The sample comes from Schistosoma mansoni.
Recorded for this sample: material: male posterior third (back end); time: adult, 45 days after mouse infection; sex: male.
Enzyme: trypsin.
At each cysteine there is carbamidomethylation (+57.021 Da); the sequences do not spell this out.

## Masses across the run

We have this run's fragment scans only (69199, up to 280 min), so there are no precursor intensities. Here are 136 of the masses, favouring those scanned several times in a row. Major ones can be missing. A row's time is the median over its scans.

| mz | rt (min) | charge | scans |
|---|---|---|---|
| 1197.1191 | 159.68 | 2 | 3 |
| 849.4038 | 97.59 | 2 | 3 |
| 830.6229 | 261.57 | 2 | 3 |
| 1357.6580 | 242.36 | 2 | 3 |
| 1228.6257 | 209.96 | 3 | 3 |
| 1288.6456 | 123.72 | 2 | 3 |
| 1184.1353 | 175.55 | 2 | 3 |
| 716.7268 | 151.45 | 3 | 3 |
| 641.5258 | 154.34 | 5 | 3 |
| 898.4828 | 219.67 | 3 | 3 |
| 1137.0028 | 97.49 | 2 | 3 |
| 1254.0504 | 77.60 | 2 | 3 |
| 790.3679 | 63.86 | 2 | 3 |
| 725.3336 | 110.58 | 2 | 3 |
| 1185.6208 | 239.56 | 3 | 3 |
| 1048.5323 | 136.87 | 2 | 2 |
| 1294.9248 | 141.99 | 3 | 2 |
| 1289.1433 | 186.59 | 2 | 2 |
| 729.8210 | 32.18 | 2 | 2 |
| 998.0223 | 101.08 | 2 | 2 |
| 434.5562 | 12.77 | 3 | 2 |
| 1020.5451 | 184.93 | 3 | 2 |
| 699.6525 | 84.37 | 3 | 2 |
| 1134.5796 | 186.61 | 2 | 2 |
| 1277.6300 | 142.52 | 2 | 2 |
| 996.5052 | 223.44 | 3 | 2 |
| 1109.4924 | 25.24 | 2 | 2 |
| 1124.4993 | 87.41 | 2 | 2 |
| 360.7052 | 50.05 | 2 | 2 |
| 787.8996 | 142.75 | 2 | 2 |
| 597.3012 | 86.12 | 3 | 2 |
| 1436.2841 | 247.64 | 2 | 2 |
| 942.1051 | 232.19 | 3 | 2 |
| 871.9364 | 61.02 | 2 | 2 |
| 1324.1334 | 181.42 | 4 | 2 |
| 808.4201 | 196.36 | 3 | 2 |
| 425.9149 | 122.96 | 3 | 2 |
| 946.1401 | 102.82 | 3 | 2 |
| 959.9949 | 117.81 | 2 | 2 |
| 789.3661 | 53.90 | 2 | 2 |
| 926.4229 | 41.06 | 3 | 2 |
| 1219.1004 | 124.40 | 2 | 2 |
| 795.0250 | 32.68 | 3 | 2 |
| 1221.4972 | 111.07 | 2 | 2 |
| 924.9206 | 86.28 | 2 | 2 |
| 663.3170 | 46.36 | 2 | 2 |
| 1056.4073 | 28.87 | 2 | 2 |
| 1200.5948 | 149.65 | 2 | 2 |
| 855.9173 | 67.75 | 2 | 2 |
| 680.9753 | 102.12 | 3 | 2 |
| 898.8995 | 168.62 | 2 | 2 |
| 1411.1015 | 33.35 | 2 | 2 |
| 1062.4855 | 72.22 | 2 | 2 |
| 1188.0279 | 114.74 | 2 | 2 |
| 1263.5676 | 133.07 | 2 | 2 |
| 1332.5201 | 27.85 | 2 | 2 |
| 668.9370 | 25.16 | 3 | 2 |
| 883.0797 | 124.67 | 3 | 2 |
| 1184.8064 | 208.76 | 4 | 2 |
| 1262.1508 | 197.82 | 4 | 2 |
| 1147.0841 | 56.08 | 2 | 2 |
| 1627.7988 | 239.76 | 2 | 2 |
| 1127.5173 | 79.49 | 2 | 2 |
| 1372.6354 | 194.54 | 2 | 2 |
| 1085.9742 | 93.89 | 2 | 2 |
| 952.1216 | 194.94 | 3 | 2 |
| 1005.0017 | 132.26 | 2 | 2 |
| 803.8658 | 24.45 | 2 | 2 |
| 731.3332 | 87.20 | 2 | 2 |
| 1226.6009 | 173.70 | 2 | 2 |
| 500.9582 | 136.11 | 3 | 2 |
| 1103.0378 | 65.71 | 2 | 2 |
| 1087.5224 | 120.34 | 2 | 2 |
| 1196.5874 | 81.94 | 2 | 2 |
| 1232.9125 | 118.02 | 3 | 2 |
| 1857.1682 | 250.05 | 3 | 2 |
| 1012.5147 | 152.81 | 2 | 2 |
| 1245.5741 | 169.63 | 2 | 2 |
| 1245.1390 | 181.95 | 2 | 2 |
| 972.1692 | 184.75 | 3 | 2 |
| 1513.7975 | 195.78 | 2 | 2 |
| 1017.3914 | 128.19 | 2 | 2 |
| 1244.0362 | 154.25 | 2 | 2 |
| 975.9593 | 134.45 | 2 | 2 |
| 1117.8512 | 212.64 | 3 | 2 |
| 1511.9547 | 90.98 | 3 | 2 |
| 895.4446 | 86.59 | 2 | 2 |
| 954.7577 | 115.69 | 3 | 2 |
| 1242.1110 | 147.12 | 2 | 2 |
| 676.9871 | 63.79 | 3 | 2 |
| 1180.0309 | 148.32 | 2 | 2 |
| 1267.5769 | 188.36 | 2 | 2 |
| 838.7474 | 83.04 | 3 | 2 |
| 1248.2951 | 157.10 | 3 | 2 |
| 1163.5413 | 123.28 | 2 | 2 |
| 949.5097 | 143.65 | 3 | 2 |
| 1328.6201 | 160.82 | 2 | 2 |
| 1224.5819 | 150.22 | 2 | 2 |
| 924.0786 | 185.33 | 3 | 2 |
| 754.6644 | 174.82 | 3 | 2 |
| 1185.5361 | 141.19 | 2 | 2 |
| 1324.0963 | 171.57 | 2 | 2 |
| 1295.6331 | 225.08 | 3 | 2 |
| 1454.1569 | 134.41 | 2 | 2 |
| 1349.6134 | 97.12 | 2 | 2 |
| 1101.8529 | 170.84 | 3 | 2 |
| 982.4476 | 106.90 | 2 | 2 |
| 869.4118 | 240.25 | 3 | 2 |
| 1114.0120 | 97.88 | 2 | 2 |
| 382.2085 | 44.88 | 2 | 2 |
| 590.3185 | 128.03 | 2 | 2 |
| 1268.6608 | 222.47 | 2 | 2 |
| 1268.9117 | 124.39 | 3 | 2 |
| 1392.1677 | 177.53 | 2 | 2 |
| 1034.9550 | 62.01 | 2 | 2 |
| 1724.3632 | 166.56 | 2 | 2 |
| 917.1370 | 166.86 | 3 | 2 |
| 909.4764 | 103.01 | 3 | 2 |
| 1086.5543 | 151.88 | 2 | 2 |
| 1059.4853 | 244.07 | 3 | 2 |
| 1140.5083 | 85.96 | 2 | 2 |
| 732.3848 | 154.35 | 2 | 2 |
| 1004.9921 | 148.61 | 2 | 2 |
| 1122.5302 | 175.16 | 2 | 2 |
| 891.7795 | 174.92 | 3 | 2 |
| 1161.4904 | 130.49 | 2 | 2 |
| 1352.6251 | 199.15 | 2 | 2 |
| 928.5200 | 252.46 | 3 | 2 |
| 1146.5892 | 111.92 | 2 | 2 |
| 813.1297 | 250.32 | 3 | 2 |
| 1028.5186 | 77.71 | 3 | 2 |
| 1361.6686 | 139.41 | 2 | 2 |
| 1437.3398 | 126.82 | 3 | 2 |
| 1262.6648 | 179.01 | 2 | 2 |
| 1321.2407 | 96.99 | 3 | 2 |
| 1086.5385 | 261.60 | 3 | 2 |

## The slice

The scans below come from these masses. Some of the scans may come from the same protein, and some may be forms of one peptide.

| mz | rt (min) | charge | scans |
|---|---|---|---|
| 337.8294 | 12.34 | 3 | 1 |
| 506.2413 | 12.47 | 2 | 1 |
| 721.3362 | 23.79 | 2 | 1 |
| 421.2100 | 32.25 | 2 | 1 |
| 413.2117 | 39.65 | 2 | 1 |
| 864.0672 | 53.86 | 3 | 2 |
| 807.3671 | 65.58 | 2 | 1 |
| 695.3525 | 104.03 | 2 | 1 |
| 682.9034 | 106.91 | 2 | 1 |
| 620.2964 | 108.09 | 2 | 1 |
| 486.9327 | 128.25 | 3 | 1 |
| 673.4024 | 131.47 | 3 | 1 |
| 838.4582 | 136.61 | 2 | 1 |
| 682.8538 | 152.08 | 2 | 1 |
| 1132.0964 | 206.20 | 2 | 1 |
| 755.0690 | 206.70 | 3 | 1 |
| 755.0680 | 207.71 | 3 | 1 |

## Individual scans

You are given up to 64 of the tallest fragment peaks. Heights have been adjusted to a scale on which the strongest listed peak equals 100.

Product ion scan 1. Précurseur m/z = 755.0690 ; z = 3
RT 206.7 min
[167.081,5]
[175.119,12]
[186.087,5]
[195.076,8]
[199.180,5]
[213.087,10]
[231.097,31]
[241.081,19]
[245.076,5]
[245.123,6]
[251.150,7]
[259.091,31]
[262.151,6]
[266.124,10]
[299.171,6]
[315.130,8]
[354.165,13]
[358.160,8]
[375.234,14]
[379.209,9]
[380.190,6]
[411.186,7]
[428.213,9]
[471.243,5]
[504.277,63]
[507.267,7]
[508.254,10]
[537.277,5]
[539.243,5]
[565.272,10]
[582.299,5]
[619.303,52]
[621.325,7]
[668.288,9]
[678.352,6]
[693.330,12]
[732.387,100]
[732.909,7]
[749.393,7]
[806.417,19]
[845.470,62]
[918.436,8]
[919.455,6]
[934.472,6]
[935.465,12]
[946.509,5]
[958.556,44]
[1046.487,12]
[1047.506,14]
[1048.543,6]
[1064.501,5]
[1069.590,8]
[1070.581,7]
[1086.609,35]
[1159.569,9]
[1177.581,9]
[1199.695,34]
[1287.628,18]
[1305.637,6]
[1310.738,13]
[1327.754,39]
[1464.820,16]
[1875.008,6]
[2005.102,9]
Assigned peaks: 175.119 is y1 +R, 262.151 is y2 +S, 375.234 is y3 +L, 504.277 is y4 +E, 619.303 is y5 +D, 732.387 is y6 +L, 845.470 is y7 +I, 958.556 is y8 +L, 1086.609 is y9 +Q, 1199.695 is y10 +L, 1327.754 is y11 +Q, 1464.820 is y12 +H, 732.909 is y12²⁺, 946.509 is y16²⁺, 2005.102 is y17 +L, 259.091 is b2 +EE, 1064.501 is b9, 1177.581 is b10 +L, 1305.637 is b11 +Q, 245.123 is y2-NH3, 1069.590 is y9-NH3, 1310.738 is y11-NH3, 1875.008 is y16-NH3, 241.081 is b2-H2O, 354.165 is b3-H2O, 411.186 is b4-H2O, 539.243 is b5-H2O, 668.288 is b6-H2O, 918.436 is b8-H2O, 1046.487 is b9-H2O, 1159.569 is b10-H2O, 1287.628 is b11-H2O, 231.097 is a2, 749.393 is p-NH3³⁺, 186.087 is internal GQ, 245.076 is internal DE, 251.150 is internal LH, 266.124 is internal HQ, 299.171 is internal LGQ, 315.130 is internal GQE, 358.160 is internal LDE, 379.209 is internal LHQ, 380.190 is internal ELH, 428.213 is internal ELGQ, 471.243 is internal ILDE, 507.267 is internal HQLQ, 508.254 is internal QELH
Candidate peptides:
- EELGQELHQLQLILDELSR: 99%
From: Antigenic integral membrane glycoprotein (P23126)

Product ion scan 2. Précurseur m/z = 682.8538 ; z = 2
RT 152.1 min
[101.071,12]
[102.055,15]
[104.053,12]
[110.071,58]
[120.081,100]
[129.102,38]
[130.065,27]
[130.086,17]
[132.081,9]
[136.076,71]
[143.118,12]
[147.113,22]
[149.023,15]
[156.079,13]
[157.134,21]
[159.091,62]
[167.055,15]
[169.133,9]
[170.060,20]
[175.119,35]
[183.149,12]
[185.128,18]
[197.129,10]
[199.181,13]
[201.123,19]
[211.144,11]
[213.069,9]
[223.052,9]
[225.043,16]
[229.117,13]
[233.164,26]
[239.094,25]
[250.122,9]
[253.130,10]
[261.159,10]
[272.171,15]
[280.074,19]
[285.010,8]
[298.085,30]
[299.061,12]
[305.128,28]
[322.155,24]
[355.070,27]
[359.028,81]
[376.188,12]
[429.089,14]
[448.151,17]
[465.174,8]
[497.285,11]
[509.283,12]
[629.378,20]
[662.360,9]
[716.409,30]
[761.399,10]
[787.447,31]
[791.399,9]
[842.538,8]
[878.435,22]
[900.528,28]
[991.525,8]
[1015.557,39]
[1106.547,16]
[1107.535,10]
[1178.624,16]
Assigned peaks: 272.171 is y2 +RP, 629.378 is y5 +PIF, 716.409 is y6 +S, 787.447 is y7 +A, 900.528 is y8 +L, 1015.557 is y9 +D, 1178.624 is y10 +Y, 465.174 is b3 +WYD, 322.155 is a2, 120.081 is F immonium, 136.076 is Y immonium, 159.091 is W immonium
Candidate peptides:
- WYDLASPIFRP: 99%
From: C2 domain-containing protein (A0A5K4F3F5)

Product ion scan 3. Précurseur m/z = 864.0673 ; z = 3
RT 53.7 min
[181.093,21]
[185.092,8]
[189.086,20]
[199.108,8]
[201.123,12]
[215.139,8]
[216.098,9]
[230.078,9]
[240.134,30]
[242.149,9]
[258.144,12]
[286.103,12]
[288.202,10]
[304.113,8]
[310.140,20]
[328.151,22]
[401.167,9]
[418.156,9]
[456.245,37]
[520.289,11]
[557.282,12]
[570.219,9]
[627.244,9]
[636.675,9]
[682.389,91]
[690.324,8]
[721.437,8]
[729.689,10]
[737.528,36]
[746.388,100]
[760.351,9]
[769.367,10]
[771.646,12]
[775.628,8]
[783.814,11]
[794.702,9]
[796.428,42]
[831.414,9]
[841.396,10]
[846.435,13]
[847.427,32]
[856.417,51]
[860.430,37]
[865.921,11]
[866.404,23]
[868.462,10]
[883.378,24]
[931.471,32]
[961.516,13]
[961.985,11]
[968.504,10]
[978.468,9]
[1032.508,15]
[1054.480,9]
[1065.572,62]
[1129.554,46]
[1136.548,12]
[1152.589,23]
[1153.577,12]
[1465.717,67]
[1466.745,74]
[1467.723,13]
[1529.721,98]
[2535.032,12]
Assigned peaks: 520.289 is y4, 746.388 is y6 +PE, 860.430 is y7 +N, 931.471 is y8 +A, 1032.508 is y9 +T, 1129.554 is y10 +P, 1529.721 is y14, 189.086 is b2 +ST, 304.113 is b3 +D, 418.156 is b4 +N, 682.389 is y6-CH4SO, 796.428 is y7-CH4SO, 1065.572 is y10-CH4SO, 1465.717 is y14-CH4SO, 286.103 is b3-H2O, 310.140 is internal PTE-H2O, 328.151 is internal PTE, 401.167 is internal PSES, 456.245 is internal PTEK
Candidate peptides:
- STDNSTPTEKPSESPTANPEM(+15.99)VVR: 90%
From: C2 domain-containing protein (A0A5K4F3F5)

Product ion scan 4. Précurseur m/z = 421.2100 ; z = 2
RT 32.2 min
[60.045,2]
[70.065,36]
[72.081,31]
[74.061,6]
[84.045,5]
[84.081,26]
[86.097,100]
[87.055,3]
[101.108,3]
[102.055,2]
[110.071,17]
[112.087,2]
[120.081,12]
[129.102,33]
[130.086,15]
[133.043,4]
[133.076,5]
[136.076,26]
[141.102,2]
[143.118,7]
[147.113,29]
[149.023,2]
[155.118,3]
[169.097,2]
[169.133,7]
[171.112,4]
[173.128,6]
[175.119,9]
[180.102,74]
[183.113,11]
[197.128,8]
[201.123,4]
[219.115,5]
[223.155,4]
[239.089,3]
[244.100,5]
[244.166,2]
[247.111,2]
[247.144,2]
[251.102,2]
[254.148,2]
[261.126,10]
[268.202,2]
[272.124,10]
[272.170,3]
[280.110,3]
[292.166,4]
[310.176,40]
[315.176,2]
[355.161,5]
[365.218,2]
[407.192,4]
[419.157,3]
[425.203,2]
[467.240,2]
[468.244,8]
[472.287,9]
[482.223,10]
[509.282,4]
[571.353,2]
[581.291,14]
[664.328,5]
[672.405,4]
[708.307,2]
Assigned peaks: 147.113 is y1 +K, 310.176 is y2 +Y, 425.203 is y3 +D, 482.223 is y4 +G, 581.291 is y5 +V, 261.126 is b2 +LM(+15.99), 129.102 is y1-H2O, 130.086 is y1-NH3, 292.166 is y2-H2O, 407.192 is y3-H2O, 664.328 is y6-CH4SO, 197.128 is b2-CH4SO, 468.244 is b5-CH4SO, 219.115 is internal M(+15.99)V-CO, 247.111 is internal M(+15.99)V, 272.124 is internal VGD, 419.157 is internal M(+15.99)VGD, 72.081 is V immonium, 84.081 is K-NH3 immonium, 86.097 is L/I immonium, 101.108 is K immonium, 136.076 is Y immonium
Candidate peptides:
- LM(+15.99)VGDYK: 99%
From: Membrane attack complex inhibition factor (G4VAS6)

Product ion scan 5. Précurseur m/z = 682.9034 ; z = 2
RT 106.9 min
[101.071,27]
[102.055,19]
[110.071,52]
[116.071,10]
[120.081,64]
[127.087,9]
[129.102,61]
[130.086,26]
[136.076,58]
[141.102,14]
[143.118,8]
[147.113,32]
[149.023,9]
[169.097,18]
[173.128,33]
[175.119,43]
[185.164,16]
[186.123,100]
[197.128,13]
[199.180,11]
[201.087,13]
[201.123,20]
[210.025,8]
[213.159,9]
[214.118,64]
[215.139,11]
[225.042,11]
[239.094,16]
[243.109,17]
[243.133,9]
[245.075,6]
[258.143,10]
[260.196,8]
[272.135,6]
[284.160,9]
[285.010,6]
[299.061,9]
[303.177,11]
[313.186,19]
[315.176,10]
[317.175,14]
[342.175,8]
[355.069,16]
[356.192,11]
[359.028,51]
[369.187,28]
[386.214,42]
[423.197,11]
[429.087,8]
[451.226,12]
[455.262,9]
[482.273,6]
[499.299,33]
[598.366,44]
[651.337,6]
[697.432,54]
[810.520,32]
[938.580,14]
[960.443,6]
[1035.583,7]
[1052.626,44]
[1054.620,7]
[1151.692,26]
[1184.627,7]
Assigned peaks: 175.119 is y1 +R, 386.214 is y3 +PN, 499.299 is y4 +L, 598.366 is y5 +V, 697.432 is y6 +V, 810.520 is y7 +L, 938.580 is y8 +Q, 1052.626 is y9 +N, 1151.692 is y10 +V, 214.118 is b2 +NV, 313.186 is b3 +V, 272.135 is y2-NH3, 369.187 is y3-NH3, 482.273 is y4-NH3, 1035.583 is y9-NH3, 186.123 is a2, 185.164 is internal LV-CO, 213.159 is internal LV, 243.109 is internal NQ, 342.175 is internal VNQ, 356.192 is internal NQL, 455.262 is internal VNQL, 101.071 is Q immonium
Candidate peptides:
- NVVNQLVVLPNR: 99%
From: C2 domain-containing protein (A0A5K4F3F5)

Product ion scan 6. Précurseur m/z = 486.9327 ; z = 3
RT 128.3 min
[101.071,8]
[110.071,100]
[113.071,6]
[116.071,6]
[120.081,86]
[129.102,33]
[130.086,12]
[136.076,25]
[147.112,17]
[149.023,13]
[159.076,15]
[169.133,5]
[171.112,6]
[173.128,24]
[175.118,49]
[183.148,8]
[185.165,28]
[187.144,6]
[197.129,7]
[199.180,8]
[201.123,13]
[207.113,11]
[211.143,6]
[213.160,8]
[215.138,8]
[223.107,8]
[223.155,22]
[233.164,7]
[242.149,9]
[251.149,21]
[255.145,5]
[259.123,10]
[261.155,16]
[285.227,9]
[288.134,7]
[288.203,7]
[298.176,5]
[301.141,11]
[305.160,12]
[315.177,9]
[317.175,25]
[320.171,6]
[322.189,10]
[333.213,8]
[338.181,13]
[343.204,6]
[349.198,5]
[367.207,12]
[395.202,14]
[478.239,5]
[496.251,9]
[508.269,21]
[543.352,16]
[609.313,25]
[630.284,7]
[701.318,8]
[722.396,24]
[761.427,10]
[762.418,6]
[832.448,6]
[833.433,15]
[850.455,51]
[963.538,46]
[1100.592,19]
Assigned peaks: 175.118 is y1 +R, 322.189 is y2 +F, 508.269 is y3 +W, 609.313 is y4 +T, 305.160 is y4²⁺, 722.396 is y5 +L, 850.455 is y6 +Q, 963.538 is y7 +I, 1100.592 is y8 +H, 159.076 is b2 +TG, 496.251 is b5 +SLH, 832.448 is y6-H2O, 833.433 is y6-NH3, 478.239 is b5-H2O, 173.128 is internal SL-CO, 187.144 is internal LT-CO, 197.129 is internal LT-H2O, 201.123 is internal SL, 215.138 is internal LT, 223.155 is internal LH-CO, 242.149 is internal IQ, 251.149 is internal LH, 288.134 is internal TW, 320.171 is internal SLH-H2O, 338.181 is internal SLH, 395.202 is internal GSLH, 101.071 is Q immonium, 110.071 is H immonium, 120.081 is F immonium
Candidate peptides:
- TGSLHIQLTWFR: 99%
From: C2 domain-containing protein (A0A5K4F3F5)

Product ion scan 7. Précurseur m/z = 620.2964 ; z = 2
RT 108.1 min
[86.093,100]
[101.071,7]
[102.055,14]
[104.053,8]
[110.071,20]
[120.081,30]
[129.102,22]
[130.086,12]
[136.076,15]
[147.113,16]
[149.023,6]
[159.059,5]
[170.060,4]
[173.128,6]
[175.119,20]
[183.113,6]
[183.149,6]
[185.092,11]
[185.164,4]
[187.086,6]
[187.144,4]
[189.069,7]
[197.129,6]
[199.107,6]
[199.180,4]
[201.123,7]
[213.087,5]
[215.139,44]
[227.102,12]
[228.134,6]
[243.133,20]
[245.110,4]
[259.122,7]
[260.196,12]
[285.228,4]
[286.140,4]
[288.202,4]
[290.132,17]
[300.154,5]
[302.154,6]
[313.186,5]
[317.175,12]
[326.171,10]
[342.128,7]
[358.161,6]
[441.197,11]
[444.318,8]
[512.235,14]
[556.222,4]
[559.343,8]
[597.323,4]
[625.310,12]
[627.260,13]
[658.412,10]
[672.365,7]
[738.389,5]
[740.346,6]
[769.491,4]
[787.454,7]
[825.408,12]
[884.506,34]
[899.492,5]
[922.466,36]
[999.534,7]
Assigned peaks: 175.119 is y1 +R, 738.389 is y6, 825.408 is y7 +S, 922.466 is y8 +P, 290.132 is a2, 102.055 is E immonium, 104.053 is M immonium, 136.076 is Y immonium
Candidate peptides:
- MWPSISEYAR: 90%
From: C2 domain-containing protein (A0A5K4F3F5)

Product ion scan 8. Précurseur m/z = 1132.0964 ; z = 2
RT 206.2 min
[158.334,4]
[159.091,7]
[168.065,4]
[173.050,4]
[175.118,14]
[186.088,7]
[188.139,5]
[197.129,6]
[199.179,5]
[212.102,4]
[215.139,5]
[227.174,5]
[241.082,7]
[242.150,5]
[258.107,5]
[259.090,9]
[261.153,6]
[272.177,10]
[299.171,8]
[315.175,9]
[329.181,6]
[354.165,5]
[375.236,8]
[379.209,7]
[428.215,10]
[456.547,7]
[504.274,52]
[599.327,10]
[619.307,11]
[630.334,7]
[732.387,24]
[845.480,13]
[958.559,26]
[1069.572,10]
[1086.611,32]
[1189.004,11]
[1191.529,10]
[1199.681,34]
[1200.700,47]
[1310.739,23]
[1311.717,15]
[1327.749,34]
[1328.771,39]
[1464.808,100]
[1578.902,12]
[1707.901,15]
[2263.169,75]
Same neutral mass as scan 1, in a different charge state. Recurring here: that scan's y5, y6, y7, y8, y9, y10, y11 and y12.
Assigned peaks: 175.118 is y1 +R, 375.236 is y3 +LS, 504.274 is y4 +E, 619.307 is y5 +D, 732.387 is y6 +L, 845.480 is y7 +I, 958.559 is y8 +L, 1086.611 is y9 +Q, 1199.681 is y10 +L, 1327.749 is y11 +Q, 1464.808 is y12 +H, 259.090 is b2 +EE, 1069.572 is y9-NH3, 1310.739 is y11-NH3, 241.082 is b2-H2O, 354.165 is b3-H2O, 186.088 is internal GQ, 199.179 is internal LI-CO, 227.174 is internal LI, 242.150 is internal QL, 258.107 is internal QE, 299.171 is internal LGQ, 379.209 is internal LHQ, 428.215 is internal ELGQ
Candidate peptides:
- EELGQELHQLQLILDELSR: 99%
From: Antigenic integral membrane glycoprotein (P23126)

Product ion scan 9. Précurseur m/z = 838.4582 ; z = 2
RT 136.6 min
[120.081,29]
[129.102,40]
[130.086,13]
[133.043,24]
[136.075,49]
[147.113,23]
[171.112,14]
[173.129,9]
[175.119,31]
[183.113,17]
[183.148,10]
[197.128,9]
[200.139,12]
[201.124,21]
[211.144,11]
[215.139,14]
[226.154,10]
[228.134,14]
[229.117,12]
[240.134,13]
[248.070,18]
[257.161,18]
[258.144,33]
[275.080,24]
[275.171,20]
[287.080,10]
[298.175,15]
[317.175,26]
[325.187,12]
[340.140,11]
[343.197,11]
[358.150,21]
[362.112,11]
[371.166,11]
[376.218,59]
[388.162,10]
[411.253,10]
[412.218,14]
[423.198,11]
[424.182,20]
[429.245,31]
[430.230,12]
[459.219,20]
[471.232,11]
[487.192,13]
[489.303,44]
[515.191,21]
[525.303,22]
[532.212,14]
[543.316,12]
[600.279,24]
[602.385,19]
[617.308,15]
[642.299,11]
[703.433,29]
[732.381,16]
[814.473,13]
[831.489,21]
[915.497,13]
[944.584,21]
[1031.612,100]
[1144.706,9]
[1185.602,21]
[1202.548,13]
Assigned peaks: 147.113 is y1 +K, 275.171 is y2 +Q, 376.218 is y3 +T, 489.303 is y4 +L, 602.385 is y5 +L, 703.433 is y6 +T, 831.489 is y7 +Q, 944.584 is y8 +L, 1031.612 is y9 +S, 171.112 is b2 +LG, 258.144 is b3 +S, 532.212 is b5 +CN, 129.102 is y1-H2O, 130.086 is y1-NH3, 257.161 is y2-H2O, 814.473 is y7-NH3, 240.134 is b3-H2O, 515.191 is b5-NH3, 325.187 is internal LQT-H2O, 343.197 is internal LQT, 362.112 is internal SCN, 388.162 is internal CNI, 430.230 is internal SLQT, 133.043 is C(cam) immonium
Candidate peptides:
- LGSCNISLQTLLTQK: 99%
From: C2 domain-containing protein (A0A5K4F3F5)

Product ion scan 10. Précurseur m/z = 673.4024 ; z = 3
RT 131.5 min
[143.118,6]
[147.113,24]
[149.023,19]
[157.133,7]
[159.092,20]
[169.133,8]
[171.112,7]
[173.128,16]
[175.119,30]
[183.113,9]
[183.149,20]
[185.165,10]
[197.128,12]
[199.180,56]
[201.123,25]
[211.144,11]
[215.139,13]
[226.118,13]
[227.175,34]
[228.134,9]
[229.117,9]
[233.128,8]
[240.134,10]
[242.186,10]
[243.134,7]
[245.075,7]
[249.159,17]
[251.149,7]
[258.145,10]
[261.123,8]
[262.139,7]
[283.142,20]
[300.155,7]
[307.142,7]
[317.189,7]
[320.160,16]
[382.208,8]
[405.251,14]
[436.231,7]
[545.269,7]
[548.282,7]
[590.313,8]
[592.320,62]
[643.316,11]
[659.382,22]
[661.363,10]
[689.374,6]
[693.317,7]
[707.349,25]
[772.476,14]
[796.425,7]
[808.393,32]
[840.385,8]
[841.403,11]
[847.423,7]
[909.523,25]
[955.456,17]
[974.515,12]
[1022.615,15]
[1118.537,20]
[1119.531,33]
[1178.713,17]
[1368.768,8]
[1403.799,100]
Assigned peaks: 175.119 is y1 +R, 659.382 is y6, 772.476 is y7 +I, 909.523 is y8 +H, 1022.615 is y9 +L, 1178.713 is y11 +GV, 1403.799 is y13 +PQ, 242.186 is b2 +LK, 405.251 is b3 +Y, 240.134 is internal ISG-H2O, 258.145 is internal ISG, 283.142 is internal PQG, 382.208 is internal PQGV
Candidate peptides:
- LKYPLPQGVLHINIISGR: 99%
From: C2 domain-containing protein (A0A5K4F3F5)

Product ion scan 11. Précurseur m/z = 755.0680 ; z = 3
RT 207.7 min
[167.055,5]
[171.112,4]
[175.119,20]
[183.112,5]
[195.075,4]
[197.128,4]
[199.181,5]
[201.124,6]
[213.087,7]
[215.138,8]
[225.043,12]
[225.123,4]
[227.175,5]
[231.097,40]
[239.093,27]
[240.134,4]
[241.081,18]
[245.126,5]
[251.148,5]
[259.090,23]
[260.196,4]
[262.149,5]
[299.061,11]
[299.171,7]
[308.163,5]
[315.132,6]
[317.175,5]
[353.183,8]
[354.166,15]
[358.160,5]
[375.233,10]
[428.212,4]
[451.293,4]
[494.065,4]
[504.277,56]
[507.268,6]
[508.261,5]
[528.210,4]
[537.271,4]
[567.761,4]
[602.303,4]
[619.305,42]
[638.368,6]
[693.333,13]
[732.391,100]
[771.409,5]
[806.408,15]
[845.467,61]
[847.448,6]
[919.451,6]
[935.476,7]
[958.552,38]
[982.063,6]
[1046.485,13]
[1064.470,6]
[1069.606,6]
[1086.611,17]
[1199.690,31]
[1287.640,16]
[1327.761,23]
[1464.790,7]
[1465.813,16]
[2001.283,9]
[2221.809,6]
The same precursor as scan 1. Shared peaks include scan 1's y5, y6, y7, y8, y9, y10, y11 and y12.
Assigned peaks: 175.119 is y1 +R, 262.149 is y2 +S, 375.233 is y3 +L, 504.277 is y4 +E, 619.305 is y5 +D, 732.391 is y6 +L, 845.467 is y7 +I, 958.552 is y8 +L, 1086.611 is y9 +Q, 1199.690 is y10 +L, 1327.761 is y11 +Q, 1464.790 is y12 +H, 259.090 is b2 +EE, 245.126 is y2-NH3, 1069.606 is y9-NH3, 241.081 is b2-H2O, 354.166 is b3-H2O, 1046.485 is b9-H2O, 1287.640 is b11-H2O, 231.097 is a2, 171.112 is internal LG, 183.112 is internal LS-H2O, 199.181 is internal LI-CO, 201.124 is internal LS, 227.175 is internal LI, 251.148 is internal LH, 299.171 is internal LGQ, 358.160 is internal LDE, 428.212 is internal ELGQ, 507.268 is internal HQLQ
Candidate peptides:
- EELGQELHQLQLILDELSR: 99%
From: Antigenic integral membrane glycoprotein (P23126)

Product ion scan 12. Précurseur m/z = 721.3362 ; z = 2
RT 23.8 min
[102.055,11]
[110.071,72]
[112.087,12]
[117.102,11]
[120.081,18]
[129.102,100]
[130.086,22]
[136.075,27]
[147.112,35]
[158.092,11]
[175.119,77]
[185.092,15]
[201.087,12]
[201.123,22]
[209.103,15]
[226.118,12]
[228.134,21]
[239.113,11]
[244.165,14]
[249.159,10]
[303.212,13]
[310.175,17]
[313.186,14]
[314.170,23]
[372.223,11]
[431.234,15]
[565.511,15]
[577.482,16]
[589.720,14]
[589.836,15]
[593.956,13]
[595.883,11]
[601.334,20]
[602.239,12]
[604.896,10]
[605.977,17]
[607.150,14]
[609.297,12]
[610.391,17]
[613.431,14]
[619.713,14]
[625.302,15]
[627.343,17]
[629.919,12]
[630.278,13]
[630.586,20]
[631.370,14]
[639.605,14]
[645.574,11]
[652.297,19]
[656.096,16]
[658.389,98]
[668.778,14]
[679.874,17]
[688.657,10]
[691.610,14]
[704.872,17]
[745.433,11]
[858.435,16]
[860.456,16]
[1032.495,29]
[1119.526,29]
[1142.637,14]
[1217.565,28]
Assigned peaks: 175.119 is y1 +R, 303.212 is y2 +K, 745.433 is y6, 860.456 is y7 +D, 1032.495 is y9 +GD, 1119.526 is y10 +S, 158.092 is y1-NH3, 112.087 is R-NH3 immonium
Candidate peptides:
- (-17.03)-QNPSGDDNTNIKR: 90%
From: C2 domain-containing protein (A0A5K4F3F5)

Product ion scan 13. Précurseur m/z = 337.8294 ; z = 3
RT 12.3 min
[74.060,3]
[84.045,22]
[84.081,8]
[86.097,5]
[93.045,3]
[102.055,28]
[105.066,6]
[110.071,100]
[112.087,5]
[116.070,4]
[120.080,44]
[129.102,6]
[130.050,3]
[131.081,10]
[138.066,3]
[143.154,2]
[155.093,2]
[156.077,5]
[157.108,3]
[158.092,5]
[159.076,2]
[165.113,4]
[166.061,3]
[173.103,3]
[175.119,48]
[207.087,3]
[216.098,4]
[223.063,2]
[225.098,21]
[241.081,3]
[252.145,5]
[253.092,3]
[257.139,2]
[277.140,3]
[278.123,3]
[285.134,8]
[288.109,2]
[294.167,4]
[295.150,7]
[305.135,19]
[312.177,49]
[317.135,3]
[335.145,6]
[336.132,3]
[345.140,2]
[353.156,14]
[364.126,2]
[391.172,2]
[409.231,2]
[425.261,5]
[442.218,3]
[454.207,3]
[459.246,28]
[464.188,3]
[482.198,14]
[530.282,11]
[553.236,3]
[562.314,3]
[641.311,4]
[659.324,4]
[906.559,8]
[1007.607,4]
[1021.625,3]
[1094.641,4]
Assigned peaks: 175.119 is y1 +R, 312.177 is y2 +H, 459.246 is y3 +F, 530.282 is y4 +A, 659.324 is y5 +E, 225.098 is b2 +HS, 353.156 is b3 +Q, 482.198 is b4 +E, 553.236 is b5 +A, 157.108 is y1-H2O, 158.092 is y1-NH3, 294.167 is y2-H2O, 295.150 is y2-NH3, 442.218 is y3-NH3, 641.311 is y5-H2O, 207.087 is b2-H2O, 335.145 is b3-H2O, 336.132 is b3-NH3, 464.188 is b4-H2O, 454.207 is a4, 216.098 is internal SQ, 257.139 is internal FH-CO, 285.134 is internal FH, 345.140 is internal SQE, 84.045 is E-H2O immonium, 102.055 is E immonium, 110.071 is H immonium, 112.087 is R-NH3 immonium, 120.080 is F immonium
Candidate peptides:
- HSQEAFHR: 99%
From: Antigenic integral membrane glycoprotein (P23126)

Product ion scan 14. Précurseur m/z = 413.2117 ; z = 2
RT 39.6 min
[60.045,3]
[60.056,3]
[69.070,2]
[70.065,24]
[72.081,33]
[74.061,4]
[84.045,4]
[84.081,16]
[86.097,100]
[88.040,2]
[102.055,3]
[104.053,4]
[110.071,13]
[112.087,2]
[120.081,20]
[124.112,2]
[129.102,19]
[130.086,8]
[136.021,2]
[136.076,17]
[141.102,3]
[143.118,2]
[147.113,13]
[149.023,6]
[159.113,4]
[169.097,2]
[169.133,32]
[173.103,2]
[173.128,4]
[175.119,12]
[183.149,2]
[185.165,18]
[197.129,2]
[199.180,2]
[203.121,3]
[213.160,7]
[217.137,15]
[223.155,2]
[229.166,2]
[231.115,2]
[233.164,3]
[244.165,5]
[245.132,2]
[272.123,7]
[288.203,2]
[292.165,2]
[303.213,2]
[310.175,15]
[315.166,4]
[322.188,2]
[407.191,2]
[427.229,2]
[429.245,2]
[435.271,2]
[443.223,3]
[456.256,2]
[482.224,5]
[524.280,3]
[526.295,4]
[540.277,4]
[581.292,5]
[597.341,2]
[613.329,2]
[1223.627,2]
Against scan 4, the neutral mass is about 16.00 Da lighter. The peaks in common include that scan's y1, y2, y4 and y5. Shifted by that mass: scan 4's b2 to 245.132.
Assigned peaks: 147.113 is y1 +K, 310.175 is y2 +Y, 482.224 is y4 +GD, 581.292 is y5 +V, 245.132 is b2 +LM, 129.102 is y1-H2O, 130.086 is y1-NH3, 292.165 is y2-H2O, 407.191 is y3-H2O, 217.137 is a2, 203.121 is internal MV-CO, 231.115 is internal MV, 272.123 is internal VGD, 72.081 is V immonium, 84.081 is K-NH3 immonium, 86.097 is L/I immonium, 88.040 is D immonium, 104.053 is M immonium, 136.076 is Y immonium
Candidate peptides:
- LMVGDYK: 90%
From: Membrane attack complex inhibition factor (G4VAS6)

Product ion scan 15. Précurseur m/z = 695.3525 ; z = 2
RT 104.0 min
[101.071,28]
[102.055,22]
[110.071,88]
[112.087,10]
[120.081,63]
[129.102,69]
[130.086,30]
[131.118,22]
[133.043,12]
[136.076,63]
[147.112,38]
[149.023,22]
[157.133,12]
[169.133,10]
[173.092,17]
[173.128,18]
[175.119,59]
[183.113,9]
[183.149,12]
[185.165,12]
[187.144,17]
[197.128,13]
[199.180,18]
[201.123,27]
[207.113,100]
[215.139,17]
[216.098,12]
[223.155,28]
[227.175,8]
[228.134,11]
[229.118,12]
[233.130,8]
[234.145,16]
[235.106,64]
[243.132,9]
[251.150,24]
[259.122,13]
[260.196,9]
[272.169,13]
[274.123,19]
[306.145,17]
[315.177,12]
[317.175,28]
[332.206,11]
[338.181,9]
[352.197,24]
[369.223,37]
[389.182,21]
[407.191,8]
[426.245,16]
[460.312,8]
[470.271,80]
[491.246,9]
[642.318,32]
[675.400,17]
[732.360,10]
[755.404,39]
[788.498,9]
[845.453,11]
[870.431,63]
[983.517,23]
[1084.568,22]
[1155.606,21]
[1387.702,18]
Assigned peaks: 175.119 is y1 +R, 272.169 is y2 +P, 369.223 is y3 +P, 470.271 is y4 +T, 642.318 is y6 +GD, 755.404 is y7 +L, 870.431 is y8 +D, 983.517 is y9 +I, 1084.568 is y10 +T, 1155.606 is y11 +A, 235.106 is b2 +SF, 306.145 is b3 +A, 407.191 is b4 +T, 352.197 is y3-NH3, 389.182 is b4-H2O, 207.113 is a2, 173.092 is internal AT, 187.144 is internal TI-CO, 197.128 is internal TI-H2O, 201.123 is internal ID-CO, 215.139 is internal TI, 229.118 is internal ID, 112.087 is R-NH3 immonium, 120.081 is F immonium
Candidate peptides:
- SFATIDLGDTPPR: 99%
From: C2 domain-containing protein (A0A5K4F3F5)

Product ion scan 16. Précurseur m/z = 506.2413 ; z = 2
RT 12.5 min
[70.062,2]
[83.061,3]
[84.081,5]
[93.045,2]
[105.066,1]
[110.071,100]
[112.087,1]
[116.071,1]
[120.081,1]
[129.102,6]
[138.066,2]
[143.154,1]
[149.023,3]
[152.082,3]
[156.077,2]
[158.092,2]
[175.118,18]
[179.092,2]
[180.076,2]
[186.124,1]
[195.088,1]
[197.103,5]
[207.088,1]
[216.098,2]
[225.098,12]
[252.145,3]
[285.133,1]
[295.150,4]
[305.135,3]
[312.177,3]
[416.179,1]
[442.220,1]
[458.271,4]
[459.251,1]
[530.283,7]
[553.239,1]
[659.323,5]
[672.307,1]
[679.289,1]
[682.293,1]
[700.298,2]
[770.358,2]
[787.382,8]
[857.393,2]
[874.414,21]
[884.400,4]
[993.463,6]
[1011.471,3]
The same neutral mass as scan 13, at another charge and at about the same time. Recurring here: that scan's b2, b5, y1, y2, y4 and y5.
Assigned peaks: 175.118 is y1 +R, 312.177 is y2 +H, 530.283 is y4 +AF, 659.323 is y5 +E, 787.382 is y6 +Q, 874.414 is y7 +S, 225.098 is b2 +HS, 553.239 is b5 +QEA, 700.298 is b6 +F, 158.092 is y1-NH3, 295.150 is y2-NH3, 442.220 is y3-NH3, 770.358 is y6-NH3, 857.393 is y7-NH3, 207.088 is b2-H2O, 682.293 is b6-H2O, 197.103 is a2, 672.307 is a6, 1011.471 is p, 216.098 is internal SQ, 285.133 is internal FH, 416.179 is internal SQEA, 110.071 is H immonium, 112.087 is R-NH3 immonium, 120.081 is F immonium
Candidate peptides:
- HSQEAFHR: 99%
From: Antigenic integral membrane glycoprotein (P23126)

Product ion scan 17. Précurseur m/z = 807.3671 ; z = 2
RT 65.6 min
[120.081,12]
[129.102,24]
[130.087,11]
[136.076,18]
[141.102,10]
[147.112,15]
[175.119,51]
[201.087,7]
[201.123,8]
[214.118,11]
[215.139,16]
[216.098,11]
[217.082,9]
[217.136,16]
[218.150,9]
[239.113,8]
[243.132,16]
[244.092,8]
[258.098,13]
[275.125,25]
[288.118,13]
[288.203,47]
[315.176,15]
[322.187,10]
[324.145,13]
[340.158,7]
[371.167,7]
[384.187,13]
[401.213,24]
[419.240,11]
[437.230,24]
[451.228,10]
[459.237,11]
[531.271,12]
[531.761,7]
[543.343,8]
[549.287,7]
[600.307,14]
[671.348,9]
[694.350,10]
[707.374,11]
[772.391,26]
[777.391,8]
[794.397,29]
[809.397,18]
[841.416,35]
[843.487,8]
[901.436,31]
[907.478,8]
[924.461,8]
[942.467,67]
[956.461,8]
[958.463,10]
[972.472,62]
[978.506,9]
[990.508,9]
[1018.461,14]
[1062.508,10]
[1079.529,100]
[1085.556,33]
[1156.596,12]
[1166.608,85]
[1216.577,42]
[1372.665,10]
Assigned peaks: nothing assigned
Candidate peptides: no confident match

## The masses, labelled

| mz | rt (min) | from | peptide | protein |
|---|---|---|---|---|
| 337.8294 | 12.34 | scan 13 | HSQEAFHR | Antigenic integral membrane glycoprotein (P23126) |
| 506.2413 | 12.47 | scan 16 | HSQEAFHR | Antigenic integral membrane glycoprotein (P23126) |
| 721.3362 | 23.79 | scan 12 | (-17.03)-QNPSGDDNTNIKR | C2 domain-containing protein (A0A5K4F3F5) |
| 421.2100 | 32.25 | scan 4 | LM(+15.99)VGDYK | Membrane attack complex inhibition factor (G4VAS6) |
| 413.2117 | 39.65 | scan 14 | LMVGDYK | Membrane attack complex inhibition factor (G4VAS6) |
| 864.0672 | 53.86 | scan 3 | STDNSTPTEKPSESPTANPEM(+15.99)VVR | C2 domain-containing protein (A0A5K4F3F5) |
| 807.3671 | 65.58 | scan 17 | not assigned | - |
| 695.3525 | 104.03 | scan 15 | SFATIDLGDTPPR | C2 domain-containing protein (A0A5K4F3F5) |
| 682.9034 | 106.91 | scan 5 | NVVNQLVVLPNR | C2 domain-containing protein (A0A5K4F3F5) |
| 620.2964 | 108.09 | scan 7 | MWPSISEYAR | C2 domain-containing protein (A0A5K4F3F5) |
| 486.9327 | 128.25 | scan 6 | TGSLHIQLTWFR | C2 domain-containing protein (A0A5K4F3F5) |
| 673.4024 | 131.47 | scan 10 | LKYPLPQGVLHINIISGR | C2 domain-containing protein (A0A5K4F3F5) |
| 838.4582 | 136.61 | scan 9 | LGSCNISLQTLLTQK | C2 domain-containing protein (A0A5K4F3F5) |
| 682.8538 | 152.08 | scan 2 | WYDLASPIFRP | C2 domain-containing protein (A0A5K4F3F5) |
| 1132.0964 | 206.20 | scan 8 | EELGQELHQLQLILDELSR | Antigenic integral membrane glycoprotein (P23126) |
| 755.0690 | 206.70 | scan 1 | EELGQELHQLQLILDELSR | Antigenic integral membrane glycoprotein (P23126) |
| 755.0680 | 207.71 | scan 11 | EELGQELHQLQLILDELSR | Antigenic integral membrane glycoprotein (P23126) |

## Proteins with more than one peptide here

- Scans 1, 8, 11, 13 and 16: 2 peptides of Antigenic integral membrane glycoprotein (P23126). These scans cover residues 99-106 and 128-146 of its 182 residues.
- Scans 2, 3, 5, 6, 7, 9, 10, 12 and 15: 9 peptides of C2 domain-containing protein (A0A5K4F3F5). These scans cover residues 117-126, 149-161, 265-276, 290-307, 407-418, 523-537, 572-584, 592-615 and 786-796 of its 796 residues.